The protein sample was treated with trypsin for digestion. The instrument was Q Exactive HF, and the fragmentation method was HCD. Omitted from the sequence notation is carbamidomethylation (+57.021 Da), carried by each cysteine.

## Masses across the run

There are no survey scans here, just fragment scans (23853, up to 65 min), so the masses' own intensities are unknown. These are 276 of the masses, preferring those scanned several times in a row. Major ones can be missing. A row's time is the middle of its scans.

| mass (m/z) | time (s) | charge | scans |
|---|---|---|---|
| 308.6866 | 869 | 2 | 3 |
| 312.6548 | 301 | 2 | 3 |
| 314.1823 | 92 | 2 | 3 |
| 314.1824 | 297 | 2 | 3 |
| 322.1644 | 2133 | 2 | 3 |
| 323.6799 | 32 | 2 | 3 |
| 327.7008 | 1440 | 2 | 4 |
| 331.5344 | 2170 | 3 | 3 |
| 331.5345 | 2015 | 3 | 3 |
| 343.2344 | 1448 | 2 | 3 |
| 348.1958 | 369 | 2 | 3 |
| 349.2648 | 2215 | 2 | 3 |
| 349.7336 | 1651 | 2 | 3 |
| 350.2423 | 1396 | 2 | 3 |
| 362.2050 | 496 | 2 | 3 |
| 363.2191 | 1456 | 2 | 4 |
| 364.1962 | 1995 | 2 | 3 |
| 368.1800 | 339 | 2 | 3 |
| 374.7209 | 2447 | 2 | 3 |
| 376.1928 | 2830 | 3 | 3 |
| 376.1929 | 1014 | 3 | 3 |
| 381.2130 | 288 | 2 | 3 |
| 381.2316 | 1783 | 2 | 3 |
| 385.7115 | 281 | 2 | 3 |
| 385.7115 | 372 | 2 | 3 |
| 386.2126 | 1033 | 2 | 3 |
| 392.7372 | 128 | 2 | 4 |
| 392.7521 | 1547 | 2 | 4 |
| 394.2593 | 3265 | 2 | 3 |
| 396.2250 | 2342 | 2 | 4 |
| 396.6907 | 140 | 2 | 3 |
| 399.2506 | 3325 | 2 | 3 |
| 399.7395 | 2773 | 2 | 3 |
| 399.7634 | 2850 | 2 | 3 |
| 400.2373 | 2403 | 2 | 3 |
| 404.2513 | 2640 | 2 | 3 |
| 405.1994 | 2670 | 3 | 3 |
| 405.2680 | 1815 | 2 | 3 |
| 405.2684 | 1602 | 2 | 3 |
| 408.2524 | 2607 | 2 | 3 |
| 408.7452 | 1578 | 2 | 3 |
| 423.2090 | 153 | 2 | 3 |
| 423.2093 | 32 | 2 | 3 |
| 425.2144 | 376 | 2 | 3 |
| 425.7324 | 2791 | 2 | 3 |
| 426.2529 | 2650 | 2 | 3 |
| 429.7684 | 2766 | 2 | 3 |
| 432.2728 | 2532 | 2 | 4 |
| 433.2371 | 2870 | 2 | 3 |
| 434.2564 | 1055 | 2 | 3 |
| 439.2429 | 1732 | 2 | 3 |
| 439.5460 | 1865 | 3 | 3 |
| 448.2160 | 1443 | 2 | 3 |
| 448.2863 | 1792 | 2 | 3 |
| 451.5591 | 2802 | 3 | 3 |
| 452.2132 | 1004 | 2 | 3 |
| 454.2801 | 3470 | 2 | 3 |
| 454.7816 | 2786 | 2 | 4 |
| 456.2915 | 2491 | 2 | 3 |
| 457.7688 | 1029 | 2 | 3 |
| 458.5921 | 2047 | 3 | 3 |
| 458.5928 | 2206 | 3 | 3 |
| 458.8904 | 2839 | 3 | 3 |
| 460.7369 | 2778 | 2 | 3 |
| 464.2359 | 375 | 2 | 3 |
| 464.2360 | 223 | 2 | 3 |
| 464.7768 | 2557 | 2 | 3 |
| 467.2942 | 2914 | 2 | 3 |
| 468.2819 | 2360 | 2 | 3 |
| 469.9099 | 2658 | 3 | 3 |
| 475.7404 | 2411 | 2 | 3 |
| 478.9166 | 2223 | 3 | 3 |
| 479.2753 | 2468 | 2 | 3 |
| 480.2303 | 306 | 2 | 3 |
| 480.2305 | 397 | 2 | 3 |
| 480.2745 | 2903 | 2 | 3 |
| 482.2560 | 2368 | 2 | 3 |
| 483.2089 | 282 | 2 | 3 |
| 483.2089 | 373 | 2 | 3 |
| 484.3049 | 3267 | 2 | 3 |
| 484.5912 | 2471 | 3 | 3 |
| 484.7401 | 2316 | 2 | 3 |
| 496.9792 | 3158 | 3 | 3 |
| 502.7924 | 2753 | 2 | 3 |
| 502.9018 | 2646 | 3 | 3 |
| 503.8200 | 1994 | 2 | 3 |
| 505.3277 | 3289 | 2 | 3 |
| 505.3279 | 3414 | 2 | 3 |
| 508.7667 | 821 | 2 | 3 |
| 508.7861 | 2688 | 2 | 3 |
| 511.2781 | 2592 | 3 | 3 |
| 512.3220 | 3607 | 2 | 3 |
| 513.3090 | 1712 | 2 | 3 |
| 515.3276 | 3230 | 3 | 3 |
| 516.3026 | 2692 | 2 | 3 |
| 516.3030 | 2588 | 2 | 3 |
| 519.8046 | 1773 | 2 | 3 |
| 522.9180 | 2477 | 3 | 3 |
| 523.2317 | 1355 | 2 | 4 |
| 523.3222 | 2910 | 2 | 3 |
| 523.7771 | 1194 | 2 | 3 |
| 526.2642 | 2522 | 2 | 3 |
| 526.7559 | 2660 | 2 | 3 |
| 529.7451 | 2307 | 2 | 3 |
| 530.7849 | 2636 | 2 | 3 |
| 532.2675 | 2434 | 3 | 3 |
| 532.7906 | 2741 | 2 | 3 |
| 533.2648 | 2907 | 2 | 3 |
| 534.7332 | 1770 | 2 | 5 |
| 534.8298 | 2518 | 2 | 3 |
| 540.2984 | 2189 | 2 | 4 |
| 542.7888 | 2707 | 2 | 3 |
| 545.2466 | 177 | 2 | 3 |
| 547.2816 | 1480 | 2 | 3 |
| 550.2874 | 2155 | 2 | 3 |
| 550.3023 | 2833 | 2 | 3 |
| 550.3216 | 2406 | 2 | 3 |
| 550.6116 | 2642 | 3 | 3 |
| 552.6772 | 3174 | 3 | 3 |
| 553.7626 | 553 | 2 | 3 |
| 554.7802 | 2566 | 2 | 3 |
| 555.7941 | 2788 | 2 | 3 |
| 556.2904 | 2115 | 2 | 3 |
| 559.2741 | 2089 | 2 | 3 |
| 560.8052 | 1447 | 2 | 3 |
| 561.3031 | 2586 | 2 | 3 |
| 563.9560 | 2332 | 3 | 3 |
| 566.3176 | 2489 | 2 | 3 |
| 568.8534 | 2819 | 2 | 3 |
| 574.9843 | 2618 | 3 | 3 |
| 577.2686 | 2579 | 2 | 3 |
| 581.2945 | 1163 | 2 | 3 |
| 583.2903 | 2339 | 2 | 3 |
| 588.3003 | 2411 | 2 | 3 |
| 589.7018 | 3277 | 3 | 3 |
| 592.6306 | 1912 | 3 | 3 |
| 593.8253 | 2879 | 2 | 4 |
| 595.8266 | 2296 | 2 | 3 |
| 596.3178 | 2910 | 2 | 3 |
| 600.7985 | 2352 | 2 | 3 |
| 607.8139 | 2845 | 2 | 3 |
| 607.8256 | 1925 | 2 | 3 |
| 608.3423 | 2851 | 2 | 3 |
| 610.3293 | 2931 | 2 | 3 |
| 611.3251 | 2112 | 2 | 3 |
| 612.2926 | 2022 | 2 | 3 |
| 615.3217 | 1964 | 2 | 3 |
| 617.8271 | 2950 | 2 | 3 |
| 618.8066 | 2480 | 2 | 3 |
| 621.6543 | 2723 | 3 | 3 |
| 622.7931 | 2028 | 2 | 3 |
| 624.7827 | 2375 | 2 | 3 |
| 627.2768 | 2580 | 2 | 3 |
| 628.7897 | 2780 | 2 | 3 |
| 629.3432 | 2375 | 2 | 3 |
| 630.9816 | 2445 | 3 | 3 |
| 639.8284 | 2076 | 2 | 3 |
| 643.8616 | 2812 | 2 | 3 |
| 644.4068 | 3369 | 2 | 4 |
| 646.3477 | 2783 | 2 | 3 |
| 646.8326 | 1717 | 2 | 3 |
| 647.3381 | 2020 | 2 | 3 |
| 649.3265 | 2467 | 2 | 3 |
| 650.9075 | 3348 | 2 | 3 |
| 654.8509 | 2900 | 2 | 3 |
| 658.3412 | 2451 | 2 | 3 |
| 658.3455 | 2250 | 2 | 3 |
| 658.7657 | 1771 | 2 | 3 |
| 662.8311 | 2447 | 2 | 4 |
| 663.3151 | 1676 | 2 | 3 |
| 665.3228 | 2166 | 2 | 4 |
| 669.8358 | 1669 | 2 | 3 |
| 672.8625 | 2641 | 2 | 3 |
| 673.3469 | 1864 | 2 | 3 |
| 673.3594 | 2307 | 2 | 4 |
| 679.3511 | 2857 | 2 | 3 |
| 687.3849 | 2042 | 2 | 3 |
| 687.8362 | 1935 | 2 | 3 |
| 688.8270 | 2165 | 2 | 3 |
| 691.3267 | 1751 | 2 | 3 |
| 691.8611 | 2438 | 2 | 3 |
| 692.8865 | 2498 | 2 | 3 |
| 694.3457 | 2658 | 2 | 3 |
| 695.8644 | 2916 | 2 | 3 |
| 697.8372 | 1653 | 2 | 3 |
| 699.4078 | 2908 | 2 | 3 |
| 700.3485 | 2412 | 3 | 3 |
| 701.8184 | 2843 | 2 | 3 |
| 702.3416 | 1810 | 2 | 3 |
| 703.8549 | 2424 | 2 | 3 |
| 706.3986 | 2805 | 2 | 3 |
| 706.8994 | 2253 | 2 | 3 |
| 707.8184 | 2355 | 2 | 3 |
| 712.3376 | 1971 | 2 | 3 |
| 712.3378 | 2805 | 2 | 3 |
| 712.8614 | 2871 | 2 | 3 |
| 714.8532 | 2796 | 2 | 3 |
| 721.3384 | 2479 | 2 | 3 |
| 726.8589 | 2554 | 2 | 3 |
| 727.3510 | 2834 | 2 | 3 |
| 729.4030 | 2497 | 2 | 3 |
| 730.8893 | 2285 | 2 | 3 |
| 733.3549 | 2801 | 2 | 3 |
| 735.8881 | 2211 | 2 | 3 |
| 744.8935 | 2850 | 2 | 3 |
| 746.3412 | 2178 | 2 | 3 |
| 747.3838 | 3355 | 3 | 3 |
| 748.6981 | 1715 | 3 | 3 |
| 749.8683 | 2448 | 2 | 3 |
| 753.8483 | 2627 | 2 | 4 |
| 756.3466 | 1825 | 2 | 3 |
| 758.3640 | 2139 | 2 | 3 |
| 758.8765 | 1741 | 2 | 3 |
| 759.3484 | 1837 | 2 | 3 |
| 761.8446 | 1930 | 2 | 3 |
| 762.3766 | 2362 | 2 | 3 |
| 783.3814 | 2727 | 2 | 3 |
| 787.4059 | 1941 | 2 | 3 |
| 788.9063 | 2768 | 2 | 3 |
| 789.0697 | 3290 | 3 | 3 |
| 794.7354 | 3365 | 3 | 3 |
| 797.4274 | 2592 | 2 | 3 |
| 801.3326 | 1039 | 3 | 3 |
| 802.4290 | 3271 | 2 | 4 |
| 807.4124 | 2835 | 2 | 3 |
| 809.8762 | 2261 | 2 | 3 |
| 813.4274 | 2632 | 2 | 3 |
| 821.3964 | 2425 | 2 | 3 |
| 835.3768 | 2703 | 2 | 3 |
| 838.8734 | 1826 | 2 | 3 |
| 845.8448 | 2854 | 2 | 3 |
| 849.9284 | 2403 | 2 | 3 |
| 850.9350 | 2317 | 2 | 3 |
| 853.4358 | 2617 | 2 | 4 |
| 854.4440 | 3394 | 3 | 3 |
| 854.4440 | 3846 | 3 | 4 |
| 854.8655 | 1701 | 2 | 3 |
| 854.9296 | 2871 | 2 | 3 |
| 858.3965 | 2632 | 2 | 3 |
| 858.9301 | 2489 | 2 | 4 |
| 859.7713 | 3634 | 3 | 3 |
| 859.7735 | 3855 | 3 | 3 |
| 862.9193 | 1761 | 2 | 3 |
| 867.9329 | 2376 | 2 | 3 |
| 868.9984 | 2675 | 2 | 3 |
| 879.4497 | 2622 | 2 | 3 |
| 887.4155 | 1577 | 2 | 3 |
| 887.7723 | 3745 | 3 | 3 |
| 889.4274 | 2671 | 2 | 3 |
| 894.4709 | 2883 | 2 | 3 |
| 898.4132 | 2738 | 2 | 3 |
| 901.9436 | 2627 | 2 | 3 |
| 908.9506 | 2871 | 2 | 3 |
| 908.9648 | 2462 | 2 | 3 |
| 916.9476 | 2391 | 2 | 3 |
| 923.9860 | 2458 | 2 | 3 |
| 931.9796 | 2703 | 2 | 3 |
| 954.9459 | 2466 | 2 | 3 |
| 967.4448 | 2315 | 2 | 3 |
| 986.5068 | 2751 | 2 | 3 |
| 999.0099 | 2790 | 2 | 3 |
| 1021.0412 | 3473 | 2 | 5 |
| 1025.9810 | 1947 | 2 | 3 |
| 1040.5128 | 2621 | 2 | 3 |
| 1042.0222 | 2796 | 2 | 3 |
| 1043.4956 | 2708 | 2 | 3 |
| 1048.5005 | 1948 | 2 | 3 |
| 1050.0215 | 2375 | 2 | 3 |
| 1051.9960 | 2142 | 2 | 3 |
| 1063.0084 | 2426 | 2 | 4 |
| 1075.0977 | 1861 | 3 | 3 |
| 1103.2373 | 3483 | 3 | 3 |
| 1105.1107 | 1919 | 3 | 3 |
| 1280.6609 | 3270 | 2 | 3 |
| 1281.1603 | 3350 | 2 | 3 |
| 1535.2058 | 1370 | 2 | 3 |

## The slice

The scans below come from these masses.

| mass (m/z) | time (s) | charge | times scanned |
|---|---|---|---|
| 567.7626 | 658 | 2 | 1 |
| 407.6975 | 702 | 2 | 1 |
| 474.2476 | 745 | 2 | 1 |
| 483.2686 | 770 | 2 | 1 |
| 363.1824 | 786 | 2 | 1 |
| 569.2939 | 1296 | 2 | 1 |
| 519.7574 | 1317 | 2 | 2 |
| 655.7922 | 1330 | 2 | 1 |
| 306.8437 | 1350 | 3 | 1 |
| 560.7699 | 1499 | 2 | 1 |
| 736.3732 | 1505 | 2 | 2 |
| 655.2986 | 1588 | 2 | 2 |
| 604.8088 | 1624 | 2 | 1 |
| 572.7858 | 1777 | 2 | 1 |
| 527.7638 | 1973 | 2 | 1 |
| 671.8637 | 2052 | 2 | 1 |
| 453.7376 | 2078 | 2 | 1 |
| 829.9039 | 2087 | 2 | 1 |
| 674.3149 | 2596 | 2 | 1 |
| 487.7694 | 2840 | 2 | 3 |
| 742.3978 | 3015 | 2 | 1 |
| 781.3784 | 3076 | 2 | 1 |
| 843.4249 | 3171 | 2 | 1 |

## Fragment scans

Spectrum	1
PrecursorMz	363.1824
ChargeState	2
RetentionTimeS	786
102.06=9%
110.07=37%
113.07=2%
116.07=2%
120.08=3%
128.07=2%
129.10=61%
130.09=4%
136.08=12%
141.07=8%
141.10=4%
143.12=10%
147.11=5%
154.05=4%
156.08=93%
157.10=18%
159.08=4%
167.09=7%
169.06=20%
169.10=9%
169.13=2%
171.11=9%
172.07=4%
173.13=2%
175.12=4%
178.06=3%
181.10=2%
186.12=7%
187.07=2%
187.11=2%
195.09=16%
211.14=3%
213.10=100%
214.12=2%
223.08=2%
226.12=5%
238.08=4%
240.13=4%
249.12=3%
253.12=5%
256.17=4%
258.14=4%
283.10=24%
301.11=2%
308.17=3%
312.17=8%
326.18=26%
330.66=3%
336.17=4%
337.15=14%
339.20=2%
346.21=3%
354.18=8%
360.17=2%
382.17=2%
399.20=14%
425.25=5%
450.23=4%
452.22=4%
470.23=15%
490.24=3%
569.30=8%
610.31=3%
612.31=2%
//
Fragment ions: nothing assigned
Ranking: none found

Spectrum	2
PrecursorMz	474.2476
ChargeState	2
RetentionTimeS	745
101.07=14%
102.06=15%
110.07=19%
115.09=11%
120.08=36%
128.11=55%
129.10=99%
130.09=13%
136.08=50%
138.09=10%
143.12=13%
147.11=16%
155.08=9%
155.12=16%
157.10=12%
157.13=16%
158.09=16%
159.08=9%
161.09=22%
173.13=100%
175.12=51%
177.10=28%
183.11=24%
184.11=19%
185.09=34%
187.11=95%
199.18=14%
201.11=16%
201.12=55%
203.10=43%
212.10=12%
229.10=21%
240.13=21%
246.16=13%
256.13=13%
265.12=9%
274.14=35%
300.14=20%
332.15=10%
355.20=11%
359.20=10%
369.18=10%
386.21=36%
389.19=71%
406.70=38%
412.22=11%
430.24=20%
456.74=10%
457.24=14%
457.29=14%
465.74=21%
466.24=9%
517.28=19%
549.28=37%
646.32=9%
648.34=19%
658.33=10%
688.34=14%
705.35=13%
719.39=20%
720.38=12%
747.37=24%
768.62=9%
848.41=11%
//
Fragment ions: [(161.09, "y2 +AA"), (389.19, "y4 +PM"), (517.28, "y5 +K"), (646.32, "y6 +E"), (747.37, "y7 +T"), (201.12, "b2 +VT"), (183.11, "b2-H2O"), (173.13, "a2"), (300.14, "int(PMA)"), (332.15, "int(TTE)"), (355.20, "int(EKP)"), (102.06, "E immonium")]
Ranking:
1) VTTEKPMAA (confident, 99%)

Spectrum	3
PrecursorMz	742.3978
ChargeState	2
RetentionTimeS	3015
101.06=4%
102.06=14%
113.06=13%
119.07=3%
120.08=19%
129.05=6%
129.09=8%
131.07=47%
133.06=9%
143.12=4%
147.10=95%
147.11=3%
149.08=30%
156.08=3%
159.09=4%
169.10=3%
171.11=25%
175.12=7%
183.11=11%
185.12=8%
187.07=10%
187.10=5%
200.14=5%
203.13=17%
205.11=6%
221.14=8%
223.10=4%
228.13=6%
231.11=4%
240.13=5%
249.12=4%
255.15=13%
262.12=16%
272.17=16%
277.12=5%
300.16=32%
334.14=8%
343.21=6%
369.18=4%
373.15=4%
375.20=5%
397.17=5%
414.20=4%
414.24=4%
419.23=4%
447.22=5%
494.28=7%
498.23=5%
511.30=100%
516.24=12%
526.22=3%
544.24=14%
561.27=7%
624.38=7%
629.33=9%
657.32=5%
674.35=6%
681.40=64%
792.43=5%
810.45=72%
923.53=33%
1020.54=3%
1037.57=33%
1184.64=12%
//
Fragment ions: [(175.12, "y1 +R"), (272.17, "y2 +P"), (343.21, "y3 +A"), (414.24, "y4 +A"), (511.30, "y5 +P"), (624.38, "y6 +I"), (681.40, "y7 +G"), (810.45, "y8 +E"), (923.53, "y9 +L"), (1037.57, "y10 +N"), (1184.64, "y11 +F"), (171.11, "b2 +LG"), (300.16, "b3 +E"), (447.22, "b4 +F"), (561.27, "b5 +N"), (674.35, "b6 +L"), (255.15, "y2-NH3"), (494.28, "y5-NH3"), (792.43, "y8-H2O"), (1020.54, "y10-NH3"), (544.24, "b5-NH3"), (657.32, "b6-NH3"), (143.12, "a2"), (419.23, "a4"), (169.10, "int(PA)"), (187.07, "int(GE)"), (200.14, "int(NL-CO)"), (228.13, "int(NL)"), (240.13, "int(PAA)"), (249.12, "int(EF-CO)"), (262.12, "int(FN)"), (277.12, "int(EF)"), (334.14, "int(GEF)"), (375.20, "int(FNL)"), (414.20, "int(NLEG)"), (102.06, "E immonium"), (120.08, "F immonium")]
Ranking:
1) LGEFNLEGIPAAPR (confident, 99%)

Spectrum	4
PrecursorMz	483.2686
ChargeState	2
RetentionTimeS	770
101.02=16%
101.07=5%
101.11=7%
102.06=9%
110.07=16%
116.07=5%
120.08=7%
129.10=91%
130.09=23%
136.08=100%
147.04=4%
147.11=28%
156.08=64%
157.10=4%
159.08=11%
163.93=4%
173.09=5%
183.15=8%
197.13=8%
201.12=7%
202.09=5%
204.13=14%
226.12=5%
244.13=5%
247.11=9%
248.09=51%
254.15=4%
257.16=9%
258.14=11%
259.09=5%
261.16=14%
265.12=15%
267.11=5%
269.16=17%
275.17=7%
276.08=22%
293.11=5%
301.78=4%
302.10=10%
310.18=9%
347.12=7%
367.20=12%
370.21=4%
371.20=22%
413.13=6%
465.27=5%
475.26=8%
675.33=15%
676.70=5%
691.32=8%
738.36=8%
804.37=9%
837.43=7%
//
Fragment ions: [(147.11, "y1 +K"), (204.13, "y2 +G"), (367.20, "y3 +Y"), (738.36, "y6 +EEI"), (837.43, "y7 +V"), (129.10, "y1-H2O"), (130.09, "y1-NH3"), (101.11, "a1"), (102.06, "E immonium"), (136.08, "Y immonium")]
Ranking:
1) KVEEIYGK (likely, 80%)
2) none of these (unlikely, 20%)

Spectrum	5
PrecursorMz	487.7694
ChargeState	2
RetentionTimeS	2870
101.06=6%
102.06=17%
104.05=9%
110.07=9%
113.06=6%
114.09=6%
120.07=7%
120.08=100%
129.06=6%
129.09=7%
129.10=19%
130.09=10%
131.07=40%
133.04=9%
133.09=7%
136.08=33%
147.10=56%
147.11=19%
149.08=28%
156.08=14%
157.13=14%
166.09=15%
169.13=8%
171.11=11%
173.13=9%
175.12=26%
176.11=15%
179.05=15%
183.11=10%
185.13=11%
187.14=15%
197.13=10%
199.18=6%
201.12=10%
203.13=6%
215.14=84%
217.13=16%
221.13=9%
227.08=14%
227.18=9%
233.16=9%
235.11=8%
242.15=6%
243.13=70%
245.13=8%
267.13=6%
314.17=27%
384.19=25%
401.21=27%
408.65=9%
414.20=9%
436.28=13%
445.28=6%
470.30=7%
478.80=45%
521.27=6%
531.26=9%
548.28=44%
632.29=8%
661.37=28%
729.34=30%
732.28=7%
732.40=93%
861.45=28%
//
Fragment ions: [(175.12, "y1 +R"), (401.21, "y3 +PE"), (548.28, "y4 +F"), (661.37, "y5 +I"), (732.40, "y6 +A"), (861.45, "y7 +E"), (243.13, "b2 +LE"), (314.17, "b3 +A"), (384.19, "y3-NH3"), (531.26, "y4-NH3"), (215.14, "a2"), (157.13, "int(AI-CO)"), (185.13, "int(AI)"), (217.13, "int(FP-CO)"), (245.13, "int(FP)"), (102.06, "E immonium"), (120.08, "F immonium")]
Ranking:
1) LEAIFPER (confident, 99%)

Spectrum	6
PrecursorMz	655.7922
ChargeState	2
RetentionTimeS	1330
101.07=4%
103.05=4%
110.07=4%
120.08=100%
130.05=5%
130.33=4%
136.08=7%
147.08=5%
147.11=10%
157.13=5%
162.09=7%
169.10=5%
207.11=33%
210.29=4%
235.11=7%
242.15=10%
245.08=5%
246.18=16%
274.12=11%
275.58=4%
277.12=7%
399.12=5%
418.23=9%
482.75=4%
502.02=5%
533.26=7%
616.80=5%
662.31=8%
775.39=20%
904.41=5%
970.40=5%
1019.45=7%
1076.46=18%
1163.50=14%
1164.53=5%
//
Fragment ions: [(147.11, "y1 +K"), (246.18, "y2 +V"), (418.23, "y4 +GD"), (533.26, "y5 +D"), (662.31, "y6 +E"), (775.39, "y7 +I"), (1019.45, "y9 +N[+0.9840]E"), (1076.46, "y10 +G"), (1163.50, "y11 +S"), (235.11, "b2 +FS"), (274.12, "b3-H2O"), (207.11, "a2"), (245.08, "int(N[+0.9840]E)"), (120.08, "F immonium")]
Ranking:
1) FSGN[+0.9840]EIEDGDVK (probable, 95%)

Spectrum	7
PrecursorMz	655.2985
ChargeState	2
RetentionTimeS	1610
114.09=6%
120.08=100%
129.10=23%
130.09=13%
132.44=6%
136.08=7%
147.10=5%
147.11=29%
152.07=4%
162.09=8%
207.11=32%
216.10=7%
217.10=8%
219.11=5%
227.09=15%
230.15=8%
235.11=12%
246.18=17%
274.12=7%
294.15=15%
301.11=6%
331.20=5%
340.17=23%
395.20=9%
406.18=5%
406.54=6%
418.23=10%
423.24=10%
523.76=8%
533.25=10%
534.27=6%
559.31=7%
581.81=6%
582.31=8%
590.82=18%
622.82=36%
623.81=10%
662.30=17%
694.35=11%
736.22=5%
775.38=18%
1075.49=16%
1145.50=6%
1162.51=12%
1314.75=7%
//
Relative to scan 6, this peptide measures about 0.99 Da lighter. The peaks in common include that scan's b2, y1, y2, y4, y5, y6 and y7. Shifted by that mass: that scan's y10 to 1075.49, y11 to 1162.51.
Fragment ions: [(147.11, "y1 +K"), (246.18, "y2 +V"), (418.23, "y4 +GD"), (533.25, "y5 +D"), (662.30, "y6 +E"), (775.38, "y7 +I"), (1075.49, "y10 +GNE"), (1162.51, "y11 +S"), (235.11, "b2 +FS"), (406.18, "b4 +GN"), (129.10, "y1-H2O"), (130.09, "y1-NH3"), (1145.50, "y11-NH3"), (217.10, "b2-H2O"), (274.12, "b3-H2O"), (207.11, "a2"), (301.11, "int(GNE)"), (120.08, "F immonium")]
Ranking:
1) FSGNEIEDGDVK (confident, 99%)

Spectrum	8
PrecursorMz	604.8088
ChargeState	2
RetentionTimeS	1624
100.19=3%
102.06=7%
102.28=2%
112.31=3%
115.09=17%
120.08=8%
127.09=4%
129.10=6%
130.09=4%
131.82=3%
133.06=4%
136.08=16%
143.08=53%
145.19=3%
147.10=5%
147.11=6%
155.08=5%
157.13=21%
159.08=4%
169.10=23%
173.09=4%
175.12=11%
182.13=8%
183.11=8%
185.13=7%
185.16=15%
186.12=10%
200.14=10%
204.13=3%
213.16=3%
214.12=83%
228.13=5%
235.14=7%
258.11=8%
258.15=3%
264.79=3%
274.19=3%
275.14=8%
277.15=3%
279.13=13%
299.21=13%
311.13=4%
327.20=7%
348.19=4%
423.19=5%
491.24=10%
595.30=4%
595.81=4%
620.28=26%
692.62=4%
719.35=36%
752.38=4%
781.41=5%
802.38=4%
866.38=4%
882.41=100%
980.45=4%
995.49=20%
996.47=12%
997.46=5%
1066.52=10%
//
Fragment ions: [(175.12, "y1 +R"), (274.19, "y2 +V"), (491.24, "y4 +CG"), (620.28, "y5 +E"), (719.35, "y6 +V"), (882.41, "y7 +Y"), (995.49, "y8 +I"), (1066.52, "y9 +A"), (143.08, "b2 +AA"), (214.12, "b3 +A"), (327.20, "b4 +I"), (115.09, "a2"), (186.12, "a3"), (299.21, "a4"), (157.13, "int(AI-CO)"), (185.13, "int(AI)"), (277.15, "int(IY)"), (348.19, "int(AIY)"), (102.06, "E immonium"), (136.08, "Y immonium")]
Ranking:
1) AAAIYVECGVR (confident, 99%)

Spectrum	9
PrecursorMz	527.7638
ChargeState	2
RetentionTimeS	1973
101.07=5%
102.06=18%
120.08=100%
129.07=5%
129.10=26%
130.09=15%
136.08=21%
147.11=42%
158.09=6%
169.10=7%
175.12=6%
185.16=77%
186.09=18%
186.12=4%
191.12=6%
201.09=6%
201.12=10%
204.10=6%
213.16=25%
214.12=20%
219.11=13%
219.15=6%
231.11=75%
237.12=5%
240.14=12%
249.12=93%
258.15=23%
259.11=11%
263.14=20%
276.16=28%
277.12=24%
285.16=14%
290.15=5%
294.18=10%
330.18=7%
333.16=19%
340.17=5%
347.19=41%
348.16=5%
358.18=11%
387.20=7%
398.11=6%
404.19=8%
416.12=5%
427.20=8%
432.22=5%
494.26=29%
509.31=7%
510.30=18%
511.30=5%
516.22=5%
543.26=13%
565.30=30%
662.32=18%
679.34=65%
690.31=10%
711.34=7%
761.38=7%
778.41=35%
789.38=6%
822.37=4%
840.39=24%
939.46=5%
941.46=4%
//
Fragment ions: [(147.11, "y1 +K"), (276.16, "y2 +E"), (347.19, "y3 +A"), (494.26, "y4 +F"), (565.30, "y5 +A"), (679.34, "y6 +N"), (340.17, "y6^2"), (778.41, "y7 +V"), (277.12, "b2 +EF"), (129.10, "y1-H2O"), (130.09, "y1-NH3"), (258.15, "y2-H2O"), (662.32, "y6-NH3"), (761.38, "y7-NH3"), (259.11, "b2-H2O"), (358.18, "b3-H2O"), (543.26, "b5-H2O"), (102.06, "a1"), (249.12, "a2"), (186.12, "int(VN-CO)"), (191.12, "int(AF-CO)"), (201.09, "int(AE)"), (214.12, "int(VN)"), (219.11, "int(AF)"), (285.16, "int(VNA)"), (290.15, "int(AFA)"), (333.16, "int(NAF)"), (348.16, "int(FAE)"), (404.19, "int(NAFA)"), (432.22, "int(FVNA)"), (120.08, "F immonium")]
Ranking:
1) EFVNAFAEK (confident, 99%)

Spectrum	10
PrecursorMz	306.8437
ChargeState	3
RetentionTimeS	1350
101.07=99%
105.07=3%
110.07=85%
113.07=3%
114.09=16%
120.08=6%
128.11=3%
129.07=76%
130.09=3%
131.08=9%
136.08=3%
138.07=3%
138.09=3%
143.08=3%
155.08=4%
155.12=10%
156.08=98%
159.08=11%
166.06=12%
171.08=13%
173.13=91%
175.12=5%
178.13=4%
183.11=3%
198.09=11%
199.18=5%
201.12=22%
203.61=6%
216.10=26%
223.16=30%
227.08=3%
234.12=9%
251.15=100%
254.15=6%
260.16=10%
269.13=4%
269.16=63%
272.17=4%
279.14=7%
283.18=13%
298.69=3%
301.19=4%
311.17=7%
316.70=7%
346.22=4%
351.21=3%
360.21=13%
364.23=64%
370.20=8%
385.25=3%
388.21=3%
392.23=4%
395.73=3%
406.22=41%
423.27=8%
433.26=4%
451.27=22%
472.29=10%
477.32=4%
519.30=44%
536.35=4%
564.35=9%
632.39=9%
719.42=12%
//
Fragment ions: [(156.08, "y1 +H"), (269.16, "y2 +L"), (406.22, "y3 +H"), (203.61, "y3^2"), (519.30, "y4 +I"), (260.16, "y4^2"), (632.39, "y5 +I"), (316.70, "y5^2"), (719.42, "y6 +S"), (360.21, "y6^2"), (395.73, "y7^2 +A"), (129.07, "b2 +AG"), (138.07, "y1-H2O"), (251.15, "y2-H2O"), (388.21, "y3-H2O"), (351.21, "y6-H2O^2"), (269.13, "b4-H2O"), (101.07, "a2"), (131.08, "int(AS-CO)"), (159.08, "int(AS)"), (173.13, "int(SI-CO)"), (183.11, "int(SI-H2O)"), (198.09, "int(GAS-H2O)"), (201.12, "int(SI)"), (216.10, "int(GAS)"), (364.23, "int(IIH)"), (451.27, "int(SIIH)"), (477.32, "int(IIHL)"), (110.07, "H immonium")]
Ranking:
1) AGASIIHLH (confident, 99%)

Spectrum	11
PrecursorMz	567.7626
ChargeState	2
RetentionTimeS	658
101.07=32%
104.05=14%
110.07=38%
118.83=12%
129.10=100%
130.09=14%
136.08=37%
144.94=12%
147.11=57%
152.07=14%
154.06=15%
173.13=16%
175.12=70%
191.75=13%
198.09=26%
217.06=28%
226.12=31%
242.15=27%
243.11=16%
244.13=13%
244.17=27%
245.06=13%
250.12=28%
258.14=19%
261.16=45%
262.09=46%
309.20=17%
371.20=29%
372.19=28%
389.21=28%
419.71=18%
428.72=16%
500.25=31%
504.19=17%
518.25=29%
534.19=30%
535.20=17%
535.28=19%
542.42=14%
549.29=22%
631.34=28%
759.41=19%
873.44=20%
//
Fragment ions: [(147.11, "y1 +K"), (261.16, "y2 +N"), (389.21, "y3 +Q"), (518.25, "y4 +E"), (631.34, "y5 +L"), (759.41, "y6 +Q"), (873.44, "y7 +N"), (262.09, "b2 +M[+15.9949]N"), (504.19, "b4 +NQ"), (129.10, "y1-H2O"), (130.09, "y1-NH3"), (244.13, "y2-NH3"), (372.19, "y3-NH3"), (500.25, "y4-H2O"), (371.20, "y6-H2O^2"), (198.09, "b2-CH4SO"), (245.06, "b2-NH3"), (101.07, "Q immonium"), (104.05, "M immonium")]
Ranking:
1) M[+15.9949]NNQLEQNK (confident, 99%)

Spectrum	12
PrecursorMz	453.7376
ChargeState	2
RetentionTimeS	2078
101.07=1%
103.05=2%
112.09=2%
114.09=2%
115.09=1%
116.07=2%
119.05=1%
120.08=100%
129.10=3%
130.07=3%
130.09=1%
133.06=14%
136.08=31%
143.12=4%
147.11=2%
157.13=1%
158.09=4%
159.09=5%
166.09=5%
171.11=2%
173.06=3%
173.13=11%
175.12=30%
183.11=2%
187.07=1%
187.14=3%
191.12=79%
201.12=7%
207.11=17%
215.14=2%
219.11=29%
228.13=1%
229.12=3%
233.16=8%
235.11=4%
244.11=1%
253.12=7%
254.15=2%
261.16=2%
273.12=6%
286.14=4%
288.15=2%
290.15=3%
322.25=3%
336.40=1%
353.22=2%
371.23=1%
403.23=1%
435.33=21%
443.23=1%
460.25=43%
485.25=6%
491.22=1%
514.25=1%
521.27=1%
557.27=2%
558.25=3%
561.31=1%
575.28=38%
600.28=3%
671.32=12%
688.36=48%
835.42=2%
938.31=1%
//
Fragment ions: [(175.12, "y1 +R"), (290.15, "y2 +D"), (403.23, "y3 +I"), (460.25, "y4 +G"), (575.28, "y5 +D"), (688.36, "y6 +L"), (219.11, "b2 +AF"), (158.09, "y1-NH3"), (273.12, "y2-NH3"), (443.23, "y4-NH3"), (557.27, "y5-H2O"), (558.25, "y5-NH3"), (191.12, "a2"), (143.12, "int(GI-CO)"), (171.11, "int(GI)"), (173.06, "int(DG)"), (201.12, "int(LD-CO)"), (229.12, "int(LD)"), (233.16, "int(FL-CO)"), (261.16, "int(FL)"), (286.14, "int(LDG)"), (112.09, "R-NH3 immonium"), (120.08, "F immonium")]
Ranking:
1) AFLDGIDR (confident, 99%)

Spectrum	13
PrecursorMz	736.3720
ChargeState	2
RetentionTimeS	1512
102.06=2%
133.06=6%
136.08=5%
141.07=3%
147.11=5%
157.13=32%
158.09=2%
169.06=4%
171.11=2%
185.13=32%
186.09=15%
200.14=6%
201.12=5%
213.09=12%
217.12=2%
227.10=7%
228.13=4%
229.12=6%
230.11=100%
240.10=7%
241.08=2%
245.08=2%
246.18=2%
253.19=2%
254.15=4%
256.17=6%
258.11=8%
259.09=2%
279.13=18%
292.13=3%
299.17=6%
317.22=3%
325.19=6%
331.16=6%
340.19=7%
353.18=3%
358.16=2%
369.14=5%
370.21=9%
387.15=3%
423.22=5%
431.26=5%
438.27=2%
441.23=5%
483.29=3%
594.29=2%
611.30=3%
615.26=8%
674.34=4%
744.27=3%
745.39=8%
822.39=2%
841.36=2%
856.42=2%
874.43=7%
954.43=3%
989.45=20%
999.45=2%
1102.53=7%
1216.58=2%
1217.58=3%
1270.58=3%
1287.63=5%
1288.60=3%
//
Fragment ions: [(147.11, "y1 +K"), (246.18, "y2 +V"), (317.22, "y3 +A"), (431.26, "y4 +N"), (674.34, "y6 +NE"), (745.39, "y7 +A"), (874.43, "y8 +E"), (989.45, "y9 +D"), (1102.53, "y10 +I"), (1216.58, "y11 +N"), (1287.63, "y12 +A"), (185.13, "b2 +AL"), (256.17, "b3 +A"), (370.21, "b4 +N"), (483.29, "b5 +I"), (856.42, "y8-H2O"), (353.18, "b4-NH3"), (157.13, "a2"), (299.17, "int(LAN)"), (358.16, "int(IDE)"), (102.06, "E immonium"), (1217.58, "y11 M+1")]
Ranking:
1) ALANIDEANENAVK (confident, 99%)

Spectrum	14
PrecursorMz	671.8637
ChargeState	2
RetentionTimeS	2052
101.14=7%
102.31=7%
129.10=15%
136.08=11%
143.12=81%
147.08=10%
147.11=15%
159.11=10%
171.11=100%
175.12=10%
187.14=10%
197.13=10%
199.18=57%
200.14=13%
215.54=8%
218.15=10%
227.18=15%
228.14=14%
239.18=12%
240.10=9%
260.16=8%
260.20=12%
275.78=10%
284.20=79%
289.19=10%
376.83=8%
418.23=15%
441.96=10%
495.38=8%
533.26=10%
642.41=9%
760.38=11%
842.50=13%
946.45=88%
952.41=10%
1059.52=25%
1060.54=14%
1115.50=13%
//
Fragment ions: [(147.11, "y1 +K"), (218.15, "y2 +A"), (289.19, "y3 +A"), (418.23, "y4 +E"), (533.26, "y5 +D"), (760.38, "y7 +NL"), (946.45, "y9 +GE"), (1059.52, "y10 +I"), (171.11, "b2 +AV"), (284.20, "b3 +L"), (129.10, "y1-H2O"), (200.14, "y2-H2O"), (143.12, "a2"), (199.18, "int(LI-CO)"), (227.18, "int(LI)"), (228.14, "int(NL)")]
Ranking:
1) AVLIGENLDEAAK (confident, 99%)

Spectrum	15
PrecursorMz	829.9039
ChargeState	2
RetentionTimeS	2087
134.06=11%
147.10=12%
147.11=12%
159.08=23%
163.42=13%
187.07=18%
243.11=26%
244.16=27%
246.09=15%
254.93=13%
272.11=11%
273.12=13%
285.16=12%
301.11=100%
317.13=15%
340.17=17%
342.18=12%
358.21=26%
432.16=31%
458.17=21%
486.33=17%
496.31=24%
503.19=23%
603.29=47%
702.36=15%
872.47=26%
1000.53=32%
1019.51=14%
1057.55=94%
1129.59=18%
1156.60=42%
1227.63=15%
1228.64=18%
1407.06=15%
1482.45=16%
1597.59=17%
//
Fragment ions: [(147.11, "y1 +K"), (244.16, "y2 +P"), (358.21, "y3 +N"), (603.29, "y6 +GGM"), (702.36, "y7 +V"), (872.47, "y9 +GI"), (1000.53, "y11 +GA"), (1057.55, "y12 +G"), (187.07, "b2 +DA"), (301.11, "b3 +N"), (432.16, "b4 +M"), (503.19, "b5 +A"), (159.08, "a2"), (273.12, "a3"), (243.11, "int(GGAG)"), (246.09, "int(NM)"), (285.16, "int(AVGG)"), (317.13, "int(ANM)")]
Ranking:
1) DANMAVGGAGIVGGMNPK (confident, 99%)

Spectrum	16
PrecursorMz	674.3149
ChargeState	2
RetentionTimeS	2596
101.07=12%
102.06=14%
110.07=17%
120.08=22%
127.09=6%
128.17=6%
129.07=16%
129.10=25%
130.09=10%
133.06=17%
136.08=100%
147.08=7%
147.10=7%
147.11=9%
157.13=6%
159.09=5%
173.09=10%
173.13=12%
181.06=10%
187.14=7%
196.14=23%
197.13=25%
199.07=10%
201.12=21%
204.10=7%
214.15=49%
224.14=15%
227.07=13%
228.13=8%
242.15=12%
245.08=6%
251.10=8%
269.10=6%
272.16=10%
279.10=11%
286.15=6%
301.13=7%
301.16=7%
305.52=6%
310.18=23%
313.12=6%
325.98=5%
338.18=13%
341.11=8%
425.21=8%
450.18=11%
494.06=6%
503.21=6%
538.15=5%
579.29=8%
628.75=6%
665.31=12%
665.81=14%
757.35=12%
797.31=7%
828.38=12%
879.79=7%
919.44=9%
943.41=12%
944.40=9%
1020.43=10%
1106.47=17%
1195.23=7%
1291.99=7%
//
Fragment ions: [(147.11, "y1 +K"), (310.18, "y2 +Y"), (425.21, "y3 +D"), (757.35, "y6 +NFA"), (828.38, "y7 +A"), (943.41, "y8 +D"), (1106.47, "y9 +Y"), (242.15, "b2 +QI"), (129.10, "y1-H2O"), (130.09, "y1-NH3"), (224.14, "b2-H2O"), (503.21, "b4-NH3"), (1020.43, "b9-H2O"), (101.07, "a1"), (214.15, "a2"), (665.31, "precursor-H2O^2"), (665.81, "precursor-NH3^2"), (251.10, "int(YD-CO)"), (279.10, "int(YD)"), (120.08, "F immonium"), (136.08, "Y immonium")]
Ranking:
1) QIYDANFADYK (confident, 99%)

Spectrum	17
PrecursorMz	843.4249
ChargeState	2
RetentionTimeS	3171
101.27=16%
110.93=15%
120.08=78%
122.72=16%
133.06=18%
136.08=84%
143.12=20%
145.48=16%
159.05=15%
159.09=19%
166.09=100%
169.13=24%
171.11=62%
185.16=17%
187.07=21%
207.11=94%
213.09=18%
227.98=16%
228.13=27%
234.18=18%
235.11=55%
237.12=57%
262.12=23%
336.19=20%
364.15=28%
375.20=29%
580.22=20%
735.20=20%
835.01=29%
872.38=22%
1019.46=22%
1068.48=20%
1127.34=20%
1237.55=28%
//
Fragment ions: [(166.09, "y1 +F"), (237.12, "y2 +A"), (336.19, "y3 +V"), (235.11, "b2 +AY"), (364.15, "b3 +E"), (580.22, "b5 +TD"), (1237.55, "b12"), (207.11, "a2"), (143.12, "int(GI-CO)"), (171.11, "int(GI)"), (213.09, "int(DP)"), (228.13, "int(GGI)"), (262.12, "int(FGG)"), (375.20, "int(IFGG)"), (120.08, "F immonium"), (136.08, "Y immonium")]
Ranking:
1) AYETDPVSIFGGIVAF (probable, 90%)

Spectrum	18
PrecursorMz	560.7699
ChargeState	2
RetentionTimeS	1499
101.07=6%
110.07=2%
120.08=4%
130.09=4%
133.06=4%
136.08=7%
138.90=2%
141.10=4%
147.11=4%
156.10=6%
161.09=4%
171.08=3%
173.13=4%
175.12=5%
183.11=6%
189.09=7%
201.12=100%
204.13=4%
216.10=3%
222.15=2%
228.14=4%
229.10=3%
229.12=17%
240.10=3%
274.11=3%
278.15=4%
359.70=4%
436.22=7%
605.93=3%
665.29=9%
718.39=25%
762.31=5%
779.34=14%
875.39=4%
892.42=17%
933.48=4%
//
Fragment ions: [(147.11, "y1 +K"), (278.15, "y2 +M"), (436.22, "y4 +GT"), (665.29, "y6 +ND"), (779.34, "y7 +N"), (892.42, "y8 +L"), (229.12, "b2 +DI"), (130.09, "y1-NH3"), (762.31, "y7-NH3"), (875.39, "y8-NH3"), (201.12, "a2"), (228.14, "int(LN)"), (274.11, "int(DGT)")]
Ranking:
1) DILNNDGTMK (confident, 99%)

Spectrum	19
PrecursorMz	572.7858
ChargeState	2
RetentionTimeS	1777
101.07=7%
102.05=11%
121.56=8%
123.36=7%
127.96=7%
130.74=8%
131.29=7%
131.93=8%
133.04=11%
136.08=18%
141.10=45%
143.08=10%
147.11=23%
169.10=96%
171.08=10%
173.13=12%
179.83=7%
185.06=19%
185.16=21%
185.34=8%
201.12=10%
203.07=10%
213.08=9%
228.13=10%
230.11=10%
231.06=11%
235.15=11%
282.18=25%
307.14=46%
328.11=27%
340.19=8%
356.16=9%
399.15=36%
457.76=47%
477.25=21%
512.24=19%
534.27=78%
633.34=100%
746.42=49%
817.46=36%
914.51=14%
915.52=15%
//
Fragment ions: [(147.11, "y1 +K"), (307.14, "y2 +C"), (477.25, "y4 +GL"), (534.27, "y5 +G"), (633.34, "y6 +V"), (746.42, "y7 +I"), (817.46, "y8 +A"), (914.51, "y9 +P"), (457.76, "y9^2"), (231.06, "b2 +DD"), (328.11, "b3 +P"), (399.15, "b4 +A"), (512.24, "b5 +I"), (203.07, "a2"), (141.10, "int(PA-CO)"), (169.10, "int(PA)"), (228.13, "int(GGL)"), (282.18, "int(PAI)"), (133.04, "C(cam) immonium"), (915.52, "y9 M+1")]
Ranking:
1) DDPAIVGGLCK (confident, 99%)

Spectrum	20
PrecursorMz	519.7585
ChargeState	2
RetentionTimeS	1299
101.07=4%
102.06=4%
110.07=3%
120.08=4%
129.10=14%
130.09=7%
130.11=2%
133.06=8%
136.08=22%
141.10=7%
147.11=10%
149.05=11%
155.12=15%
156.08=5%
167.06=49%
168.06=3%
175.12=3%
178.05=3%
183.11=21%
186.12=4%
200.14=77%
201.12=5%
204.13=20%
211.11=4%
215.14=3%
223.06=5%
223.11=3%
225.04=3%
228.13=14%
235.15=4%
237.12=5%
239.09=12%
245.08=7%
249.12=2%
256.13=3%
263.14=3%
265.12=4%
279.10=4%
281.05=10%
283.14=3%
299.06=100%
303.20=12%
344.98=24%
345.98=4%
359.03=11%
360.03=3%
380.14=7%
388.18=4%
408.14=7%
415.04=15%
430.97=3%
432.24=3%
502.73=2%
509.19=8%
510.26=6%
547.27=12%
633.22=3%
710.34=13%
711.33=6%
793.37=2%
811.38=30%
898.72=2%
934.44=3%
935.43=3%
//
Fragment ions: [(147.11, "y1 +K"), (204.13, "y2 +G"), (303.20, "y3 +V"), (432.24, "y4 +E"), (547.27, "y5 +D"), (710.34, "y6 +Y"), (811.38, "y7 +T"), (228.13, "b2 +NL"), (129.10, "y1-H2O"), (130.09, "y1-NH3"), (186.12, "y2-H2O"), (793.37, "y7-H2O"), (211.11, "b2-NH3"), (200.14, "a2"), (380.14, "int(TYD)"), (408.14, "int(YDE)"), (509.19, "int(TYDE)"), (102.06, "E immonium"), (136.08, "Y immonium"), (130.11, "y1-H2O M+1")]
Ranking:
1) NLTYDEVGK (confident, 99%)

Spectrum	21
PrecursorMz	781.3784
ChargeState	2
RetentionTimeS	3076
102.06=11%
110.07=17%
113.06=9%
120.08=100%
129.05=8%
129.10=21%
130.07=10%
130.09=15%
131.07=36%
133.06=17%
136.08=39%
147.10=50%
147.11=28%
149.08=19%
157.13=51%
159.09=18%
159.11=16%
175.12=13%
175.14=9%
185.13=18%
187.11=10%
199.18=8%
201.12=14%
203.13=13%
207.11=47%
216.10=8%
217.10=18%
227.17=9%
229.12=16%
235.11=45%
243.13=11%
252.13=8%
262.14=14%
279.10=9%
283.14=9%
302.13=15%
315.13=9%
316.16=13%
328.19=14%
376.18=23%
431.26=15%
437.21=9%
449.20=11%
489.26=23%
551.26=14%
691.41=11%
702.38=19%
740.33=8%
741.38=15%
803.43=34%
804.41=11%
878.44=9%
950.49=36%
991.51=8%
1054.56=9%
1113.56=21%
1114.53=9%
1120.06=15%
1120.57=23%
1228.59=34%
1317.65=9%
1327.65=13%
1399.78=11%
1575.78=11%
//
Fragment ions: [(147.11, "y1 +K"), (262.14, "y2 +D"), (376.18, "y3 +N"), (489.26, "y4 +L"), (702.38, "y6 +NV"), (803.43, "y7 +T"), (950.49, "y8 +F"), (1113.56, "y9 +Y"), (1228.59, "y10 +D"), (1327.65, "y11 +V"), (235.11, "b2 +FS"), (449.20, "b4 +VD"), (129.10, "y1-H2O"), (130.09, "y1-NH3"), (217.10, "b2-H2O"), (316.16, "b3-H2O"), (207.11, "a2"), (159.11, "int(SV-CO)"), (187.11, "int(SV)"), (216.10, "int(TN)"), (279.10, "int(DY)"), (302.13, "int(SVD)"), (120.08, "F immonium"), (136.08, "Y immonium")]
Ranking:
1) FSVDYFTNVLNDK (confident, 99%)

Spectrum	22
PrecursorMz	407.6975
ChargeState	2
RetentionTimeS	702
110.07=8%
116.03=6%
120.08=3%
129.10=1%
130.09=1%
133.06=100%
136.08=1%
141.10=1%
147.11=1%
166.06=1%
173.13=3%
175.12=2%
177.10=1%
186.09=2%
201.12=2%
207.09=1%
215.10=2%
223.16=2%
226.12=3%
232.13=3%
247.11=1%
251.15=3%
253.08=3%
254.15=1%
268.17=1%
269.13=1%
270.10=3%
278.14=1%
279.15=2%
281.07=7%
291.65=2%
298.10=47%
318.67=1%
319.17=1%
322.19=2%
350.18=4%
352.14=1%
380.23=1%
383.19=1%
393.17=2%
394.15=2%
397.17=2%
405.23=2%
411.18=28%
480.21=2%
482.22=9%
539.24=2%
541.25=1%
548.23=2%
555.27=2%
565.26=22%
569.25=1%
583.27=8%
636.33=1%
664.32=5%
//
Fragment ions: [(133.06, "y1 +N"), (232.13, "y2 +V"), (298.10, "b2 +CH"), (411.18, "b3 +I"), (482.22, "b4 +A"), (583.27, "b5 +T"), (116.03, "y1-NH3"), (215.10, "y2-NH3"), (319.17, "y6-NH3^2"), (393.17, "b3-H2O"), (565.26, "b5-H2O"), (664.32, "b6-H2O"), (270.10, "a2"), (383.19, "a3"), (555.27, "a5"), (173.13, "int(TV-CO)"), (201.12, "int(TV)"), (223.16, "int(HI-CO)"), (251.15, "int(HI)"), (322.19, "int(HIA)"), (110.07, "H immonium")]
Ranking:
1) CHIATVN (probable, 95%)

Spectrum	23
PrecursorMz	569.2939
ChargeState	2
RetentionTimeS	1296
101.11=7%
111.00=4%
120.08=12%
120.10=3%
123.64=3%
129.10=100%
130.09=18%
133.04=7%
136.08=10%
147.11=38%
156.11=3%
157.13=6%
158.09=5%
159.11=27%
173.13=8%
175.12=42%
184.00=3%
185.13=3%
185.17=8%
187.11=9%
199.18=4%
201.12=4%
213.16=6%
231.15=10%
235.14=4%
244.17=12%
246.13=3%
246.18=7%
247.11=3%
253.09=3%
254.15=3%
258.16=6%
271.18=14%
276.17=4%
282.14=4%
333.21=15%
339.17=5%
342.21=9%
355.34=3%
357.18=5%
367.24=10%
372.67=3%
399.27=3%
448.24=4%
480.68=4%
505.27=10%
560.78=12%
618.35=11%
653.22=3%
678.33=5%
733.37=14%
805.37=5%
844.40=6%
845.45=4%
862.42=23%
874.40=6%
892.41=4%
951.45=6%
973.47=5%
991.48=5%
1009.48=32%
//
Fragment ions: [(147.11, "y1 +K"), (246.18, "y2 +V"), (333.21, "y3 +S"), (448.24, "y4 +D"), (505.27, "y5 +G"), (618.35, "y6 +L"), (733.37, "y7 +D"), (862.42, "y8 +E"), (1009.48, "y9 +F"), (276.17, "b2 +KF"), (805.37, "b7"), (892.41, "b8 +S"), (991.48, "b9 +V"), (129.10, "y1-H2O"), (130.09, "y1-NH3"), (844.40, "y8-H2O"), (258.16, "b2-H2O"), (874.40, "b8-H2O"), (973.47, "b9-H2O"), (101.11, "a1"), (560.78, "precursor-NH3^2"), (120.08, "F immonium")]
Ranking:
1) KFEDLGDSVK (confident, 99%)

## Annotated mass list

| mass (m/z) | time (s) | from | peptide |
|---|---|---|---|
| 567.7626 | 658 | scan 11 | M[+15.9949]NNQLEQNK |
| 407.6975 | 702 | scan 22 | CHIATVN |
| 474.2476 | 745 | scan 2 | VTTEKPMAA |
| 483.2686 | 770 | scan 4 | KVEEIYGK (uncertain) |
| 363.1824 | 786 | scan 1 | no label |
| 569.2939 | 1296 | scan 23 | KFEDLGDSVK |
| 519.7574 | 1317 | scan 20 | NLTYDEVGK |
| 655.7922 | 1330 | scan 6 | FSGN[+0.9840]EIEDGDVK |
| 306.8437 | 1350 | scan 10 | AGASIIHLH |
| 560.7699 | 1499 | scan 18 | DILNNDGTMK |
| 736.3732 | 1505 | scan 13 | ALANIDEANENAVK |
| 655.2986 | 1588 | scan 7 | FSGNEIEDGDVK |
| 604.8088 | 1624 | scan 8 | AAAIYVECGVR |
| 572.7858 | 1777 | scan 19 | DDPAIVGGLCK |
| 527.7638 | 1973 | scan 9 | EFVNAFAEK |
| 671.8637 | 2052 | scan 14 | AVLIGENLDEAAK |
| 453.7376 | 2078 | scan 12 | AFLDGIDR |
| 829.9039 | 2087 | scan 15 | DANMAVGGAGIVGGMNPK |
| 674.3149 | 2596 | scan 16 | QIYDANFADYK |
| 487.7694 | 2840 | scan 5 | LEAIFPER |
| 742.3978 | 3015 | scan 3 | LGEFNLEGIPAAPR |
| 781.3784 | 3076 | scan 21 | FSVDYFTNVLNDK |
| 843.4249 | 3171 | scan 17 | AYETDPVSIFGGIVAF |